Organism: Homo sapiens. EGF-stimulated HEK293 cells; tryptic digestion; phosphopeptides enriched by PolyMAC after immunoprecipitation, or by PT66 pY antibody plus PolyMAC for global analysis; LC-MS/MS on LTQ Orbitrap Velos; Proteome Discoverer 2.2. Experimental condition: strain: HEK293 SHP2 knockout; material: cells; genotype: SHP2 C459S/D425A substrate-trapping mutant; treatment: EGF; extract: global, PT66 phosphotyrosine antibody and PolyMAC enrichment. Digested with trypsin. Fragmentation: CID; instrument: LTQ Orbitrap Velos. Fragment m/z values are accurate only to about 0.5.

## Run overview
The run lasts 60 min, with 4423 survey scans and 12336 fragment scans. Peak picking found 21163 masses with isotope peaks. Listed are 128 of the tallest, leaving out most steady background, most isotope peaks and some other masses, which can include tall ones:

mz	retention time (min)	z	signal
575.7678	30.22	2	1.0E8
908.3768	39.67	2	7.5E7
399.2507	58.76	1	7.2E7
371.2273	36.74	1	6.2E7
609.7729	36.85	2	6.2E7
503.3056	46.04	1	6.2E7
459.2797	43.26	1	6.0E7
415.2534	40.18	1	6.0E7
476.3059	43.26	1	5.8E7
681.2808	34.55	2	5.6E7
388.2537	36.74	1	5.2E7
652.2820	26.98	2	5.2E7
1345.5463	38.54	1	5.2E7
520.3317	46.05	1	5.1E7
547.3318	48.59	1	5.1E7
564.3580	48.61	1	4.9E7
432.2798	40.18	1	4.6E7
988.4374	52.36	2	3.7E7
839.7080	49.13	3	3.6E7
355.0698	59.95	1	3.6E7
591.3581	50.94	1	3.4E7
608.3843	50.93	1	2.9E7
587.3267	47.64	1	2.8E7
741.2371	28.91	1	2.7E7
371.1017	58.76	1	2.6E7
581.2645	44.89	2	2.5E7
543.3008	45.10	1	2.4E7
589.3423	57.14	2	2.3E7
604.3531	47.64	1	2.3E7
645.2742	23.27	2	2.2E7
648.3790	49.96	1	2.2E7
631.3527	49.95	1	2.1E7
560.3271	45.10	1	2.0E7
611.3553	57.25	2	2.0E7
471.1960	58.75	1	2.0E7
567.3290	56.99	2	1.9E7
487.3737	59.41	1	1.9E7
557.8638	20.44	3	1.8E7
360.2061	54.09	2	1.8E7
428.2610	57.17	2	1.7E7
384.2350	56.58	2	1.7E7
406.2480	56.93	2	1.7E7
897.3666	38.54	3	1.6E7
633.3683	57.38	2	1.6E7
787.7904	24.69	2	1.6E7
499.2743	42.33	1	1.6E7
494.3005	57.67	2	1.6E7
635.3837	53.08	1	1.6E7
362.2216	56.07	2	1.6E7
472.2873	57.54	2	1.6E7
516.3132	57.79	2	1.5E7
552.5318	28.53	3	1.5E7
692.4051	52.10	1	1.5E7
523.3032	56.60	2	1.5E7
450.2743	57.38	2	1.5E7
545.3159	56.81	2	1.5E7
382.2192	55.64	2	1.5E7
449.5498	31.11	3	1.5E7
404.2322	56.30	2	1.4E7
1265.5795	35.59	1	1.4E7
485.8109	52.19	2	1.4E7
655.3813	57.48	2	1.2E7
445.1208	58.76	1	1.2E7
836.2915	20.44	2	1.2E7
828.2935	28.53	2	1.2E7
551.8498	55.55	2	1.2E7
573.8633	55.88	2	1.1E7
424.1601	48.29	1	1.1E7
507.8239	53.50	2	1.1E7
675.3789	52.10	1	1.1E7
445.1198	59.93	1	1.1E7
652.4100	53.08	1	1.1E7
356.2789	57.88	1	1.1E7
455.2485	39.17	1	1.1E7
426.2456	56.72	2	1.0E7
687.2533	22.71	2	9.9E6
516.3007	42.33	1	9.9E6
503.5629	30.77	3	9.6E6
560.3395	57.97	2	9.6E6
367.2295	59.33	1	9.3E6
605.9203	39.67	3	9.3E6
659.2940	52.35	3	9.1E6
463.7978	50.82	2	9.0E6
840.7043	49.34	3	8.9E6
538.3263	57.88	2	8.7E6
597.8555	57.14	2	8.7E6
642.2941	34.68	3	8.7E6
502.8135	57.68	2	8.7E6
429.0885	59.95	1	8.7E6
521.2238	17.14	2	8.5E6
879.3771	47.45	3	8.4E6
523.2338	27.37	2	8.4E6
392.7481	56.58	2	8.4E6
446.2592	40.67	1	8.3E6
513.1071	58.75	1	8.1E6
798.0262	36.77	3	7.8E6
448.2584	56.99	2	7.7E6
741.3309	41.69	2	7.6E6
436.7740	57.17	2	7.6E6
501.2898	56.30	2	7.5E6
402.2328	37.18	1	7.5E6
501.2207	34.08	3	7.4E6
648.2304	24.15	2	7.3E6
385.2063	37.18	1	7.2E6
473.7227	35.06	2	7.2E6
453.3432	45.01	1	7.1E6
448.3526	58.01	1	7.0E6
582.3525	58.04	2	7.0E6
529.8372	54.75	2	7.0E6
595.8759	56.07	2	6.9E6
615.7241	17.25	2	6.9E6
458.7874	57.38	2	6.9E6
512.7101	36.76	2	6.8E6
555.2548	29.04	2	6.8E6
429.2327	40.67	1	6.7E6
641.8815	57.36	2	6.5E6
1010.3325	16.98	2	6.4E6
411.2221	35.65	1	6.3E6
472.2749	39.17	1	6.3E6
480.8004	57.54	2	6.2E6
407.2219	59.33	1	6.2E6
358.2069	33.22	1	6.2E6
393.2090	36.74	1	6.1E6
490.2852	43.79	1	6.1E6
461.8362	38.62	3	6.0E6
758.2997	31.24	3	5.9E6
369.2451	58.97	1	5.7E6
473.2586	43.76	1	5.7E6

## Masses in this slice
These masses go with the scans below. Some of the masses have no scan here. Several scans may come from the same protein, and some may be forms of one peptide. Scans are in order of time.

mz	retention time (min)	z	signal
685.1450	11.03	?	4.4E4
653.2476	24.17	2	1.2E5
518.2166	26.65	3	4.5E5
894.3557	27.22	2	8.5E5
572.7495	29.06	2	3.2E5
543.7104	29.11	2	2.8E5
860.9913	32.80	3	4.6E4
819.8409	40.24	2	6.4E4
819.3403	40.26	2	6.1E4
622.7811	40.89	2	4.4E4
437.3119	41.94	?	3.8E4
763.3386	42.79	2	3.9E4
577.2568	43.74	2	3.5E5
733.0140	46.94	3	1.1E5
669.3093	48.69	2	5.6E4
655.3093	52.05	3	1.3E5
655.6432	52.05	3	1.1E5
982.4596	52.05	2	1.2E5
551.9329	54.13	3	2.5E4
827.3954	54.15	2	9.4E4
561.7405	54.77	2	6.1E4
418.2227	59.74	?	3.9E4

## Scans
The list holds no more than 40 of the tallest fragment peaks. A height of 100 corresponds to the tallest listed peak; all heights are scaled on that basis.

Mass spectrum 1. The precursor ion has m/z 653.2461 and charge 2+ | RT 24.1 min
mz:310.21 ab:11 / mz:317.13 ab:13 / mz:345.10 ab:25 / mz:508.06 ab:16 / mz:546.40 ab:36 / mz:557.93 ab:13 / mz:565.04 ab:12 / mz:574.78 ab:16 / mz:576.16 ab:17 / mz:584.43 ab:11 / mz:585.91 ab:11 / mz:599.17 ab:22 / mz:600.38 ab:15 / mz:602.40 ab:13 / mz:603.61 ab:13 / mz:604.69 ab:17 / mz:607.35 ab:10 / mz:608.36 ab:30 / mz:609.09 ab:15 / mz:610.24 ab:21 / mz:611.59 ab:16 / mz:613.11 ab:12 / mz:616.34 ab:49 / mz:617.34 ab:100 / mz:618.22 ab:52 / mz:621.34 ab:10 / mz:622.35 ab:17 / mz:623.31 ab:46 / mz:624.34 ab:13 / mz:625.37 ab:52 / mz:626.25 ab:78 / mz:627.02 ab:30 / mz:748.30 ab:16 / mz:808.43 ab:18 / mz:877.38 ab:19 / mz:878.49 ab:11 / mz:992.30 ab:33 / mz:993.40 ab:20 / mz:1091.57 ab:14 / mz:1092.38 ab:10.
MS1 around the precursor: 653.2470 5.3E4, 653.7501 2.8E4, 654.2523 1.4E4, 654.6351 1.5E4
Peptide matches:
- VDVDEY[Phospho]DENK, 0.90
Source protein: Actin-related protein 2/3 complex subunit 5 (ARPC5, O15511)
Matched peaks: [(546.40, "y8 2+"), (992.30, "y7"), (993.40, "y7 M+1"), (877.38, "y6"), (748.30, "y5"), (1091.57, "y8"), (878.49, "y6 M+1"), (1092.38, "y8 M+1")]

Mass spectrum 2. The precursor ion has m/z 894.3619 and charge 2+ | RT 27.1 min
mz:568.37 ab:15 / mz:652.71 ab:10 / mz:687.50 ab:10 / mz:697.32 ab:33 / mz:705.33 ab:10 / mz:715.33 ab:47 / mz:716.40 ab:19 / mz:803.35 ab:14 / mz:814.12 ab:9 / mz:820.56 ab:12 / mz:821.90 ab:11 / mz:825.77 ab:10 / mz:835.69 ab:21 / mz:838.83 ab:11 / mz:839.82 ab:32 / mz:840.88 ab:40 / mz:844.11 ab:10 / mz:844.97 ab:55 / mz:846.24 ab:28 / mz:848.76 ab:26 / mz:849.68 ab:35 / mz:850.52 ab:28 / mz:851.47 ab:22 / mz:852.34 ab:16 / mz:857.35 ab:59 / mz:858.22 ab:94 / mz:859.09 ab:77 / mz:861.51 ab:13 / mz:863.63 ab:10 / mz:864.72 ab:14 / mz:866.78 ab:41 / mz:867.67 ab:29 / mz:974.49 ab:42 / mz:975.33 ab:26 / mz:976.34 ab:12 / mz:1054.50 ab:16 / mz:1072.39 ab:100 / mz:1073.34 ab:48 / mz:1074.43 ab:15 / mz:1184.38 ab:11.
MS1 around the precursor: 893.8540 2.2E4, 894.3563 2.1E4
Peptide matches:
- AGLESGAEPGDGDS[Phospho]DTTK isolated at M+1, 0.50
- AGLESGAEPGDGDSDT[Phospho]TK isolated at M+1, 0.20
- AGLESGAEPGDGDSDTT[Phospho]K isolated at M+1, 0.15
Too few site-determining ions to place the modification firmly.
Source protein: H/ACA ribonucleoprotein complex subunit DKC1 (DKC1, O60832)
Matched peaks, assuming the first: [(1072.39, "y10"), (858.22, "y17 2+"), (844.97, "precursor-H3PO4 2+"), (1073.34, "y10 M+1"), (715.33, "b8"), (974.49, "y10-H3PO4"), (697.32, "b8-H2O"), (716.40, "b8 M+1"), (568.37, "b7-H2O"), (803.35, "y7"), (1184.38, "y11-NH3"), (705.33, "y7-H3PO4")]

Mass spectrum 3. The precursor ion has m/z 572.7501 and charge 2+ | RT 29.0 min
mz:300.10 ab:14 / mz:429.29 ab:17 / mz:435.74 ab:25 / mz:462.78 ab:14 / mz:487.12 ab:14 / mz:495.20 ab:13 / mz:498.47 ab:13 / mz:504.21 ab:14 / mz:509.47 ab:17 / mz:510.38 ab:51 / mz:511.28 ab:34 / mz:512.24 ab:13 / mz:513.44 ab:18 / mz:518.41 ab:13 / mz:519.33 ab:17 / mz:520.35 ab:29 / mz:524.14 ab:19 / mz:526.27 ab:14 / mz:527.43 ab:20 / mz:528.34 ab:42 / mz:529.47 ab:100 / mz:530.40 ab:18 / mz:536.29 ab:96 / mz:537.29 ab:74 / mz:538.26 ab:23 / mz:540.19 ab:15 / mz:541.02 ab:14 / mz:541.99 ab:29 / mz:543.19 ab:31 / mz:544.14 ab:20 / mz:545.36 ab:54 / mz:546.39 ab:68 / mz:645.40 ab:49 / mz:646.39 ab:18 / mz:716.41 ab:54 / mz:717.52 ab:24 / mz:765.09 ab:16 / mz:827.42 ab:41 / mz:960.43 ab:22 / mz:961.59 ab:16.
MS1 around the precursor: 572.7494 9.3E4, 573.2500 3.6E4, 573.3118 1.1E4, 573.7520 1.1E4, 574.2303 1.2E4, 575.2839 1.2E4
Peptide matches:
- SPDEAY[Phospho]AIAK, 0.98
Source protein: Succinate--CoA ligase [ADP-forming] subunit beta, mitochondrial (SUCLA2, Q9P2R7)
Matched peaks: [(529.47, "y9 2+"), (716.41, "y6"), (645.40, "y5"), (717.52, "y6 M+1"), (960.43, "y8"), (646.39, "y5 M+1"), (429.29, "b4"), (961.59, "y8 M+1"), (300.10, "b3")]

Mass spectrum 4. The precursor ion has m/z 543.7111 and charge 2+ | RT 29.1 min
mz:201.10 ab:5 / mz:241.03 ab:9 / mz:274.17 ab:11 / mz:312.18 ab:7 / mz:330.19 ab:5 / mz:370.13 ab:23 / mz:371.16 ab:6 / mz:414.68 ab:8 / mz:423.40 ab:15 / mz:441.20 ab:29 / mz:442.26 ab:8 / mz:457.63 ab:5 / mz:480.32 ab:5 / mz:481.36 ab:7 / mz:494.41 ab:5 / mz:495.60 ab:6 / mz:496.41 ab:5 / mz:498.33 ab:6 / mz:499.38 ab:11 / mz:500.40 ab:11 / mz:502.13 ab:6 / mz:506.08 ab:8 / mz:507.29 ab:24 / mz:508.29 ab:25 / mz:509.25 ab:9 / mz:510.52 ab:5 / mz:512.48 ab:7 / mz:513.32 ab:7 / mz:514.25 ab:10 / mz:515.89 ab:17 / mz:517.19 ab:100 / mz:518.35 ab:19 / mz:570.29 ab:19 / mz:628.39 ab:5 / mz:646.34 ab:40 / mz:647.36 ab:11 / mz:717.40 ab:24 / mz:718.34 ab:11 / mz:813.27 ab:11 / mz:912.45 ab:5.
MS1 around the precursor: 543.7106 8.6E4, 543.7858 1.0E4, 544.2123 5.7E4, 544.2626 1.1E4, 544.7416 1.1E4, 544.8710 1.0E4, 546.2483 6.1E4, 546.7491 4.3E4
Peptide matches:
- [Gln->pyro-Glu]-QEEAEY[Phospho]VR, 0.99
Source protein: Adapter molecule crk (CRK, P46108)
Matched peaks: [(517.19, "y3"), (646.34, "y4"), (441.20, "b4"), (717.40, "y5"), (370.13, "b3"), (570.29, "b5"), (518.35, "y3 M+1"), (274.17, "y2"), (718.34, "y5 M+1"), (647.36, "y4 M+1"), (813.27, "b6"), (241.03, "b2"), (414.68, "y6-H2O 2+"), (442.26, "b4 M+1"), (371.16, "b3 M+1"), (628.39, "y4-H2O"), (912.45, "b7")]

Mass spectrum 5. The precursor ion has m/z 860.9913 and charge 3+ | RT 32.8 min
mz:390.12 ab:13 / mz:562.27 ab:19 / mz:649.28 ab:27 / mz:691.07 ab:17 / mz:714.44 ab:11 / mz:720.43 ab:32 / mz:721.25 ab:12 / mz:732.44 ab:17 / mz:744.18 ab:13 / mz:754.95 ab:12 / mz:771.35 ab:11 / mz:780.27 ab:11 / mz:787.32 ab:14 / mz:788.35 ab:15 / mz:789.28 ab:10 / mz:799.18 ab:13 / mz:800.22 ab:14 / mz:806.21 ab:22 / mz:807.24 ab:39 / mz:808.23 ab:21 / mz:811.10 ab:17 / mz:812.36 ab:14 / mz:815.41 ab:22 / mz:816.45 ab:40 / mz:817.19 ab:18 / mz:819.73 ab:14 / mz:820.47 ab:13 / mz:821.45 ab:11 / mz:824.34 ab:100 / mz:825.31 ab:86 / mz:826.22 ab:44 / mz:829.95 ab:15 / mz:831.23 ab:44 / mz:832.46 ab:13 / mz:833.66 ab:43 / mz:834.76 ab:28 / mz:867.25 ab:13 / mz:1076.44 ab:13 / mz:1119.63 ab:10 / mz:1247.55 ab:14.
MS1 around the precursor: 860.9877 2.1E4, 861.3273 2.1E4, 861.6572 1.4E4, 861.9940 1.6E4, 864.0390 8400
Peptide matches:
- TEGDEEAEEEQEENLEASGDY[Phospho]K, 0.85
Source protein: X-ray repair cross-complementing protein 6 (XRCC6, P12956)
Matched peaks: [(720.43, "y6"), (649.28, "y5"), (562.27, "y4"), (1247.55, "b11"), (867.25, "b15 2+"), (1076.44, "y9"), (390.12, "y2"), (721.25, "y6 M+1"), (714.44, "b7-H2O"), (1119.63, "b10")]

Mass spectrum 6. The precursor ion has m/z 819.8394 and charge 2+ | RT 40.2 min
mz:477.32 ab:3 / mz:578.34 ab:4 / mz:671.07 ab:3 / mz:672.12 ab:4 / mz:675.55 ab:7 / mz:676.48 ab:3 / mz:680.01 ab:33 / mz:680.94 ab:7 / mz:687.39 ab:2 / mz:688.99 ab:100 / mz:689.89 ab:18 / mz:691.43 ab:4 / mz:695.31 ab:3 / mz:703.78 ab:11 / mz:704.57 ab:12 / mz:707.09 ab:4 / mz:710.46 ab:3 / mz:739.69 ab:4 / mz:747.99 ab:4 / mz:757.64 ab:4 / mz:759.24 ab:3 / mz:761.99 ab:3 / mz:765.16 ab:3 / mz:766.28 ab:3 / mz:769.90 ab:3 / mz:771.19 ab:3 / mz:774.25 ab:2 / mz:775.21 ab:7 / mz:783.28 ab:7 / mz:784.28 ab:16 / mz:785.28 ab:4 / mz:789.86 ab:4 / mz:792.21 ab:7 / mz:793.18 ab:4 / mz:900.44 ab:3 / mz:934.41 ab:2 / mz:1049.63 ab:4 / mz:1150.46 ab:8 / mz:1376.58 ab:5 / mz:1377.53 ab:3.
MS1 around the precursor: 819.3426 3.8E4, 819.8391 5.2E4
Peptide matches:
- FNPETDY[Phospho]LTGTDGK isolated at M+1, 0.95
Source protein: Aconitate hydratase, mitochondrial (ACO2, Q99798)
Matched peaks: [(688.99, "y12 2+"), (680.01, "y12-H2O 2+"), (704.57, "b6"), (1150.46, "y10"), (1376.58, "y12"), (578.34, "y6"), (691.43, "y7"), (477.32, "y5"), (1377.53, "y12 M+1"), (934.41, "y8"), (687.39, "b6-NH3")]

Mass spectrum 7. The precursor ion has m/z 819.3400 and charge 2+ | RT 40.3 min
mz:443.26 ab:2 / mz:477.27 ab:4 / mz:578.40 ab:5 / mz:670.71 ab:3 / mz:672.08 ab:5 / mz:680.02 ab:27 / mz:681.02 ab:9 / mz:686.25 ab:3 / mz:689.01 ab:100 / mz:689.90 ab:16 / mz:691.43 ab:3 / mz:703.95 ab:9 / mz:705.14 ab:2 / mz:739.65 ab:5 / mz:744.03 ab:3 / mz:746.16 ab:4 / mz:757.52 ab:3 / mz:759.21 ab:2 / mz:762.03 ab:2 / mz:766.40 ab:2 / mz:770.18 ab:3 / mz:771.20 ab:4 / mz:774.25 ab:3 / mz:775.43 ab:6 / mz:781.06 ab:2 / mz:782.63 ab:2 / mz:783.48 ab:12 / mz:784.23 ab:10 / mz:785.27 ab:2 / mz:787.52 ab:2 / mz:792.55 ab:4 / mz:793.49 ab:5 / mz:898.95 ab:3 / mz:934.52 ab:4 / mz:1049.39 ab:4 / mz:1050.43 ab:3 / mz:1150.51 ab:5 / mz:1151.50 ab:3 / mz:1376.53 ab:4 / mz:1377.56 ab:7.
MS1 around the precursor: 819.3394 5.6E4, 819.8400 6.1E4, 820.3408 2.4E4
Peptide matches:
- FNPETDY[Phospho]LTGTDGK, 0.98
Source protein: Aconitate hydratase, mitochondrial (ACO2, Q99798)
Matched peaks: [(689.01, "y12 2+"), (680.02, "y12-H2O 2+"), (578.40, "y6"), (1150.51, "y10"), (1376.53, "y12"), (934.52, "y8"), (477.27, "y5"), (1049.39, "y9"), (686.25, "b6-H2O"), (1151.50, "y10 M+1"), (1050.43, "y9 M+1"), (691.43, "y7")]

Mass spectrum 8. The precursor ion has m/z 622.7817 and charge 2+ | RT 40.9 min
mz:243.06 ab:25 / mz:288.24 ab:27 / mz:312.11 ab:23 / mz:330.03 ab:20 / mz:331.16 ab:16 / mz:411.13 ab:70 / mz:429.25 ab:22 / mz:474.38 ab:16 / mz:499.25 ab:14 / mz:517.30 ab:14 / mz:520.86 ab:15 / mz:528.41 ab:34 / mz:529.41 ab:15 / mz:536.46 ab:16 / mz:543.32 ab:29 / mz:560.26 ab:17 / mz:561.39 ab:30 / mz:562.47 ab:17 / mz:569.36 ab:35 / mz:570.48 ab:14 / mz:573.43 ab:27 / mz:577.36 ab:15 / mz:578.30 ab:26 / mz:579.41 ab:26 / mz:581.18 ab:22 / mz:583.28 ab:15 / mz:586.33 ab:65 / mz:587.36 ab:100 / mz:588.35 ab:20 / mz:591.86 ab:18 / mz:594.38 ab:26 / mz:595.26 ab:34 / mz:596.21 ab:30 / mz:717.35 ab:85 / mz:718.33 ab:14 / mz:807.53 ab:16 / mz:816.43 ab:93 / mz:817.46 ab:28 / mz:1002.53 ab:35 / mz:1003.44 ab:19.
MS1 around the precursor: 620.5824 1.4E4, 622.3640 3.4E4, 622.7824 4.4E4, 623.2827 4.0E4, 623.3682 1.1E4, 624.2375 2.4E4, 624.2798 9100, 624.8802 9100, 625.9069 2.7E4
Peptide matches:
- [Acetyl]-AEAITY[Phospho]ADLR, 0.90
Source protein: B-cell differentiation antigen CD72 (CD72, P21854)
Matched peaks: [(717.35, "y5"), (1002.53, "y8"), (528.41, "b5"), (288.24, "y2"), (243.06, "b2"), (1003.44, "y8 M+1"), (474.38, "y4"), (529.41, "b5 M+1"), (718.33, "y5 M+1")]

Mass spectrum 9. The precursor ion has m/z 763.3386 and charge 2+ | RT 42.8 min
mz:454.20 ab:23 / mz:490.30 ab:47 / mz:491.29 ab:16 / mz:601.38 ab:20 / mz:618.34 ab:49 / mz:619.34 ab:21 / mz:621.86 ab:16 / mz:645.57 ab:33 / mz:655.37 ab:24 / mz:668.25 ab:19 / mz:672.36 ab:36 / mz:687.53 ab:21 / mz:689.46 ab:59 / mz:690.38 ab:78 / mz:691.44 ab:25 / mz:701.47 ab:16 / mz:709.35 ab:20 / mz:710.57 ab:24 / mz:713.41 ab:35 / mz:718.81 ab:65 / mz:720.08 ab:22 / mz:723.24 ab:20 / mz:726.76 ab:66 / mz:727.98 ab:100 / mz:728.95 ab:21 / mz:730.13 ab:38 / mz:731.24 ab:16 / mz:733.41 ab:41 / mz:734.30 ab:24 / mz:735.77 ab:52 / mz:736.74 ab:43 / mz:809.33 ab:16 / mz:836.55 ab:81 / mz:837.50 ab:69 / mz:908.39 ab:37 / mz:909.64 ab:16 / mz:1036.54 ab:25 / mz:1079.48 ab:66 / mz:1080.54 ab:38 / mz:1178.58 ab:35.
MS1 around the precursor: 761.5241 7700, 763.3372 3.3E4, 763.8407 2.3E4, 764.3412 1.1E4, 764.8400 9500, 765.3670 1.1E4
Peptide matches:
- FAEVY[Phospho]FAQSQQK, 0.99
Source protein: Malectin (MLEC, Q14165)
Matched peaks: [(836.55, "y7"), (690.38, "b5"), (1079.48, "y8"), (689.46, "y6"), (618.34, "y5"), (490.30, "y4"), (1080.54, "y8 M+1"), (908.39, "b7"), (672.36, "b5-H2O"), (1178.58, "y9"), (691.44, "b5 M+1"), (1036.54, "b8"), (619.34, "y5 M+1"), (601.38, "y5-NH3"), (491.29, "y4 M+1")]

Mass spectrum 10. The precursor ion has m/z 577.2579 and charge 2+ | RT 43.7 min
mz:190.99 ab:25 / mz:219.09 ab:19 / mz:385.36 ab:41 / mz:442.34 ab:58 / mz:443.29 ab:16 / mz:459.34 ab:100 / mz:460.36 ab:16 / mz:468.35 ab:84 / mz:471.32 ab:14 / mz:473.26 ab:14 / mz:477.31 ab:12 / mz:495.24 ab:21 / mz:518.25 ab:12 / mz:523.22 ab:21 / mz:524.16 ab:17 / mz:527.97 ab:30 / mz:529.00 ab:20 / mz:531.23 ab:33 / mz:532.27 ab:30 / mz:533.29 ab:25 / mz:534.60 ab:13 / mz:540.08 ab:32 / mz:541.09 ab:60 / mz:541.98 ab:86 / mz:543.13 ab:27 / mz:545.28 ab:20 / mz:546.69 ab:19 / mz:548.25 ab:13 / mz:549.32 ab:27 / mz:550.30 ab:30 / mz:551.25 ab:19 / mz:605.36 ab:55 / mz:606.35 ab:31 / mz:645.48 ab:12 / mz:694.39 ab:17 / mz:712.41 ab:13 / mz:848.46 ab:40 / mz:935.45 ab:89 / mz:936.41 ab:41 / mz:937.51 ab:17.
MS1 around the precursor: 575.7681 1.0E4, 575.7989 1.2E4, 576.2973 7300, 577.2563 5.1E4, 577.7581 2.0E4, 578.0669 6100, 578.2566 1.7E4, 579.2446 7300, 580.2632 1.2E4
Peptide matches:
- AFSY[Phospho]YGPLR, 0.99
Source protein: Serine/arginine-rich splicing factor 7 (SRSF7, Q16629)
Matched peaks: [(935.45, "y7"), (541.98, "y8 2+"), (468.35, "y7 2+"), (442.34, "y4"), (605.36, "y5"), (385.36, "y3"), (936.41, "y7 M+1"), (848.46, "y6"), (531.23, "b4-H2O"), (549.32, "b4"), (219.09, "b2"), (694.39, "b5-H2O"), (443.29, "y4 M+1"), (712.41, "b5")]

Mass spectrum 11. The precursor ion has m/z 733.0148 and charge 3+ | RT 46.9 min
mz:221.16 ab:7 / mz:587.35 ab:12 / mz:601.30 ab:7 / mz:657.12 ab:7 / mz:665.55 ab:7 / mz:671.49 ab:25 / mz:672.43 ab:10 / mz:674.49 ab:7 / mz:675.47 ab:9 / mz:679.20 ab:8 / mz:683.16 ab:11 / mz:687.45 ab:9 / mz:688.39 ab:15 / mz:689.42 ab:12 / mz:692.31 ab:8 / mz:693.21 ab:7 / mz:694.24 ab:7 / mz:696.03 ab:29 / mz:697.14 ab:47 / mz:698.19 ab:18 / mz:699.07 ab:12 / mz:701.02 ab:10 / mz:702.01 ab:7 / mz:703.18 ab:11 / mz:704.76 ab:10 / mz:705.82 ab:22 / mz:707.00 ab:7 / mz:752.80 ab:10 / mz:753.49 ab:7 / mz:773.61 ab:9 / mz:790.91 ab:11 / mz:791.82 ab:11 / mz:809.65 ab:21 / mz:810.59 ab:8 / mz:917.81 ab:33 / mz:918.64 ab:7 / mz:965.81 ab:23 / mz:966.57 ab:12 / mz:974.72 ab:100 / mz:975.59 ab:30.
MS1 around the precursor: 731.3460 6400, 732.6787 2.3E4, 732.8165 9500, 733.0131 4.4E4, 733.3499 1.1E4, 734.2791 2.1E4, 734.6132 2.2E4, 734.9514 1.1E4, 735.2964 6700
Peptide matches:
- TFNSELYSLNDY[Phospho]KPPISK isolated at M+1, 0.70
- TFNSELY[Phospho]SLNDYKPPISK isolated at M+1, 0.05
Too few site-determining ions to place the modification firmly.
Source protein: SR-related and CTD-associated factor 8 (SCAF8, Q9UPN6), if the peptide is right
Matched peaks, assuming the first: [(974.72, "y16 2+"), (917.81, "y15 2+"), (671.49, "y11 2+"), (809.65, "y13 2+"), (752.80, "y12 2+"), (692.31, "b6"), (674.49, "b6-H2O"), (221.16, "a2")]

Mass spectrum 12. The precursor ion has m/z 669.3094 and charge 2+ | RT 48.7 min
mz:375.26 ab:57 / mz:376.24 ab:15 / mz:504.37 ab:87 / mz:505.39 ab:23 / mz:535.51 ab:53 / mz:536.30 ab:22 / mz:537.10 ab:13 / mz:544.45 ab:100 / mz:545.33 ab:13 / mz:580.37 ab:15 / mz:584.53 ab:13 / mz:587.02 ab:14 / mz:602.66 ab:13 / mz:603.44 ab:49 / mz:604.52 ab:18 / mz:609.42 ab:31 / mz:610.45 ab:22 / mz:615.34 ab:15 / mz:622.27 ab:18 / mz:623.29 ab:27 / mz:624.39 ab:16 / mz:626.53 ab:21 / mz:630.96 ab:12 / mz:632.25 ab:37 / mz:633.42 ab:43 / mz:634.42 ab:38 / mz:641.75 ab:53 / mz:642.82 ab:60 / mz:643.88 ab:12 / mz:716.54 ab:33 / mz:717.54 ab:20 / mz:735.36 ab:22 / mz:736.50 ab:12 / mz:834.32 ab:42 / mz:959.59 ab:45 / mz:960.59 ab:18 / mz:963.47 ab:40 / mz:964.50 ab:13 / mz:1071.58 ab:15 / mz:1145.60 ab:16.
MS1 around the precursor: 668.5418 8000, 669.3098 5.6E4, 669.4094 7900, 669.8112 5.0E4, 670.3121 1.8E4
Peptide matches:
- SYQY[Phospho]LVESIR, 0.99
Source protein: 2-methoxy-6-polyprenyl-1,4-benzoquinol methylase, mitochondrial (COQ5, Q5HYK3)
Matched peaks: [(544.45, "y8 2+"), (504.37, "y4"), (375.26, "y3"), (603.44, "y5"), (959.59, "y7"), (834.32, "b6"), (963.47, "b7"), (716.54, "y6"), (505.39, "y4 M+1"), (735.36, "b5"), (622.27, "b4"), (960.59, "y7 M+1"), (604.52, "y5 M+1"), (1145.60, "b9-H2O"), (376.24, "y3 M+1"), (964.50, "b7 M+1"), (736.50, "b5 M+1")]

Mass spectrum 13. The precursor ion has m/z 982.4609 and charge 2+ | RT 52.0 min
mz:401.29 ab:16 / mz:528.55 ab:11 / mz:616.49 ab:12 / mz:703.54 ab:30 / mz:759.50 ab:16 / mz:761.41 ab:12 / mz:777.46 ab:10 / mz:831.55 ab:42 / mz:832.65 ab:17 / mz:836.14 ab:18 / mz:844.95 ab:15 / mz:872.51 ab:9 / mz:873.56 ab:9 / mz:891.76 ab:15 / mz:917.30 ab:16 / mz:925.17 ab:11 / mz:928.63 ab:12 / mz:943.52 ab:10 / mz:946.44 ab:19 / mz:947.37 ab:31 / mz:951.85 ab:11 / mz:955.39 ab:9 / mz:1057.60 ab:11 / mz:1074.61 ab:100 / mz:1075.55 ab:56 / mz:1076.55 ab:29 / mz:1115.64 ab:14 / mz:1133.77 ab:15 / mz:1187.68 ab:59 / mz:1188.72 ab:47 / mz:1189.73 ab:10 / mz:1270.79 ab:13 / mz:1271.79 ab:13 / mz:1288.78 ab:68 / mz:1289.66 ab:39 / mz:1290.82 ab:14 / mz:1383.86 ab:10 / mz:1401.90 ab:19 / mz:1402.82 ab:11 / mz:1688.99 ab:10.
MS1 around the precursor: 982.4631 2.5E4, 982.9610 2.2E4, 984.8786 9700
Peptide matches:
- FQDGDLTLY[Phospho]QSNTILR, 0.99
Source protein: Glutathione S-transferase P (GSTP1, P09211)
Matched peaks: [(1074.61, "y8"), (1288.78, "y10"), (1187.68, "y9"), (1075.55, "y8 M+1"), (1188.72, "y9 M+1"), (831.55, "y7"), (1289.66, "y10 M+1"), (703.54, "y6"), (1401.90, "y11"), (836.14, "y14-H2O 2+"), (832.65, "y7 M+1"), (401.29, "y3"), (844.95, "y14 2+"), (1115.64, "b9-H2O"), (1271.79, "y10-NH3"), (1270.79, "y10-H2O"), (616.49, "y5"), (1057.60, "y8-NH3"), (1402.82, "y11 M+1"), (777.46, "b7"), (1688.99, "y14"), (1383.86, "y11-H2O"), (872.51, "b8-H2O")]

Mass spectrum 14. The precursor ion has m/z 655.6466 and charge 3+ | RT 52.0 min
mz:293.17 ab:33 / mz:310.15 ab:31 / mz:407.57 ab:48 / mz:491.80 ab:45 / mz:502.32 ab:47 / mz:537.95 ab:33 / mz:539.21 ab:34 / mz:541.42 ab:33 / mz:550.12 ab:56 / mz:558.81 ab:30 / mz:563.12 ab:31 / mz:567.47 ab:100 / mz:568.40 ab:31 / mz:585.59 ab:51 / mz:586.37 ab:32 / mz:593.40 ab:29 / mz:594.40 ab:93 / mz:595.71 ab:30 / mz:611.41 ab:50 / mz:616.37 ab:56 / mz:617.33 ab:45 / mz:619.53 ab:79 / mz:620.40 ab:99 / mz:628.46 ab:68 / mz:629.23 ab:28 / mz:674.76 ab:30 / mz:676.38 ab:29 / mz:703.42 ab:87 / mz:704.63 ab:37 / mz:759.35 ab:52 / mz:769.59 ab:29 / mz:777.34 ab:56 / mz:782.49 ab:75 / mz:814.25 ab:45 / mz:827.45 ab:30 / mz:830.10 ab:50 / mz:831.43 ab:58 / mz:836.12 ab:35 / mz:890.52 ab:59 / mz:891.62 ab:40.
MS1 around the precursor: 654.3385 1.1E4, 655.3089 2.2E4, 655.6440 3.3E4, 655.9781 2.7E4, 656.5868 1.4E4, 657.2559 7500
Peptide matches:
- FQDGDLTLY[Phospho]QSNTILR isolated at M+1, 0.99
Source protein: Glutathione S-transferase P (GSTP1, P09211)
Matched peaks: [(567.47, "b9 2+"), (594.40, "y9 2+"), (703.42, "y6"), (782.49, "b13 2+"), (890.52, "b8"), (831.43, "y7"), (777.34, "b7"), (616.37, "y5"), (759.35, "y12 2+ or b7-H2O"), (502.32, "y4"), (891.62, "b8 M+1"), (537.95, "y8 2+"), (563.12, "b5"), (674.76, "b11 2+"), (676.38, "b6")]

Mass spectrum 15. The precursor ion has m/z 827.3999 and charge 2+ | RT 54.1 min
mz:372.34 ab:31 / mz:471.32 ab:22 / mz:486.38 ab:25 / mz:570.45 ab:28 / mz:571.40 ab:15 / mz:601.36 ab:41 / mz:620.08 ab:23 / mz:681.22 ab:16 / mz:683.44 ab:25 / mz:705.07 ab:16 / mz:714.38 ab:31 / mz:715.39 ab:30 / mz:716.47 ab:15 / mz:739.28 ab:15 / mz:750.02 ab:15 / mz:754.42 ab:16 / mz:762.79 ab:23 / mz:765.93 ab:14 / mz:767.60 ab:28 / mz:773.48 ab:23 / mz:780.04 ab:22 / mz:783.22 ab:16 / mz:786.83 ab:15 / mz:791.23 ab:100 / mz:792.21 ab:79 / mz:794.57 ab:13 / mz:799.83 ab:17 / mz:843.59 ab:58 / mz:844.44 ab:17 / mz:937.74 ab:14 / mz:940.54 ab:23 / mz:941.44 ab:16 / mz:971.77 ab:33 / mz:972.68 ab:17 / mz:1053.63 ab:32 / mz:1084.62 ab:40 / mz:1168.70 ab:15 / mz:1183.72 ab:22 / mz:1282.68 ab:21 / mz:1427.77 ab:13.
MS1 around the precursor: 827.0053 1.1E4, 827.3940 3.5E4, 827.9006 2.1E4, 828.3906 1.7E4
Peptide matches:
- NIY[Phospho]VLQELDNPGAK, 0.99
Source protein: X-ray repair cross-complementing protein 6 (XRCC6, P12956)
Matched peaks: [(843.59, "y8"), (601.36, "y6"), (1084.62, "y10"), (971.77, "y9"), (1053.63, "b8"), (714.38, "y7"), (372.34, "y4"), (570.45, "b4"), (683.44, "b5"), (486.38, "y5"), (940.54, "b7"), (471.32, "b3"), (1183.72, "y11"), (1282.68, "b10"), (972.68, "y9 M+1"), (844.44, "y8 M+1"), (941.44, "b7 M+1"), (705.07, "y12-H2O 2+"), (1168.70, "b9"), (794.57, "b6-NH3")]

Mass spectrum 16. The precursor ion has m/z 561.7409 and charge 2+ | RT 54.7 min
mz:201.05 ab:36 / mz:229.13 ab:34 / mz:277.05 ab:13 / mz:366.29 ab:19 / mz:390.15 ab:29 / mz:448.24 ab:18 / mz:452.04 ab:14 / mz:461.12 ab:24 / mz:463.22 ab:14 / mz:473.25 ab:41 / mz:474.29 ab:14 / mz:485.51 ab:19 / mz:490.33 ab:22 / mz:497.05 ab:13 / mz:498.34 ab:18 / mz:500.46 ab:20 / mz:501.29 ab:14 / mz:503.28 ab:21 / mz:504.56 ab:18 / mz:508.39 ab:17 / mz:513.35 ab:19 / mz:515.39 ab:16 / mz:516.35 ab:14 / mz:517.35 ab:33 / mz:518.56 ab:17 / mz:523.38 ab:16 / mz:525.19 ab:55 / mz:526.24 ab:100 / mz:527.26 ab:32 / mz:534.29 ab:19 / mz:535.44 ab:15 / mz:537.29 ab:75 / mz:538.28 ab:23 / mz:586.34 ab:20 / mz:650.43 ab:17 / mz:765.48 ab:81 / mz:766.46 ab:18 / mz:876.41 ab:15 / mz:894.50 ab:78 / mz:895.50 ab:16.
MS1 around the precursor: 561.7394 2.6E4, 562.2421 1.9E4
Peptide matches:
- DLEDLFY[Phospho]K, 0.99
Source protein: Serine/arginine-rich splicing factor 9 (SRSF9, Q13242)
Matched peaks: [(765.48, "y5"), (894.50, "y6"), (537.29, "y3"), (473.25, "b4"), (201.05, "a2"), (229.13, "b2"), (390.15, "y2"), (538.28, "y3 M+1"), (586.34, "b5"), (504.56, "y7 2+"), (766.46, "y5 M+1"), (650.43, "y4"), (895.50, "y6 M+1"), (876.41, "y6-H2O"), (474.29, "b4 M+1")]

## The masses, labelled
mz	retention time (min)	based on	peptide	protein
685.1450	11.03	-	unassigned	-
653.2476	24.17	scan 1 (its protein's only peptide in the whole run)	VDVDEY[Phospho]DENK	ARPC5 (rests on one peptide)
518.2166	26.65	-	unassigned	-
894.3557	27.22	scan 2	AGLESGAEPGDGDS[Phospho]DTTK isolated at M+1 (site uncertain)	DKC1
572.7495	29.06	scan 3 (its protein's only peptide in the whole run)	SPDEAY[Phospho]AIAK	SUCLA2 (rests on one peptide)
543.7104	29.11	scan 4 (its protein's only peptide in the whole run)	[Gln->pyro-Glu]-QEEAEY[Phospho]VR	CRK (rests on one peptide)
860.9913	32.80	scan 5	TEGDEEAEEEQEENLEASGDY[Phospho]K	XRCC6
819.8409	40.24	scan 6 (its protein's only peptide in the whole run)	FNPETDY[Phospho]LTGTDGK isolated at M+1	ACO2 (rests on one peptide)
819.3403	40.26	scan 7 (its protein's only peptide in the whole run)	FNPETDY[Phospho]LTGTDGK	ACO2 (rests on one peptide)
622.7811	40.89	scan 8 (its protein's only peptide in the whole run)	[Acetyl]-AEAITY[Phospho]ADLR	CD72 (rests on one peptide)
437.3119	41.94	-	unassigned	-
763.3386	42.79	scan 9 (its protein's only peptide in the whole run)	FAEVY[Phospho]FAQSQQK	MLEC (rests on one peptide)
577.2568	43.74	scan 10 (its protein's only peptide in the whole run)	AFSY[Phospho]YGPLR	SRSF7 (rests on one peptide)
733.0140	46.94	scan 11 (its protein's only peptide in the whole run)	TFNSELYSLNDY[Phospho]KPPISK isolated at M+1 (uncertain)	SCAF8, if the peptide is right (rests on one peptide)
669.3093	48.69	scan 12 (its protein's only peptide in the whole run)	SYQY[Phospho]LVESIR	COQ5 (rests on one peptide)
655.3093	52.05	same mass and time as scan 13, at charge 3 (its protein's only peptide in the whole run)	FQDGDLTLY[Phospho]QSNTILR	GSTP1 (rests on one peptide)
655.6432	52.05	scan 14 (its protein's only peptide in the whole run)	FQDGDLTLY[Phospho]QSNTILR isolated at M+1	GSTP1 (rests on one peptide)
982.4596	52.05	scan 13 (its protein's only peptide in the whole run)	FQDGDLTLY[Phospho]QSNTILR	GSTP1 (rests on one peptide)
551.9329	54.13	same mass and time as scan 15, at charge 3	NIY[Phospho]VLQELDNPGAK	XRCC6
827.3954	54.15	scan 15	NIY[Phospho]VLQELDNPGAK	XRCC6
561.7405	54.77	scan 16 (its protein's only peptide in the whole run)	DLEDLFY[Phospho]K	SRSF9 (rests on one peptide)
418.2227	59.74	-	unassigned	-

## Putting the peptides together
- Scans 5 and 15: 2 peptides of X-ray repair cross-complementing protein 6 (XRCC6, P12956). These scans cover residues 10-31 and 101-114 of its 609 residues.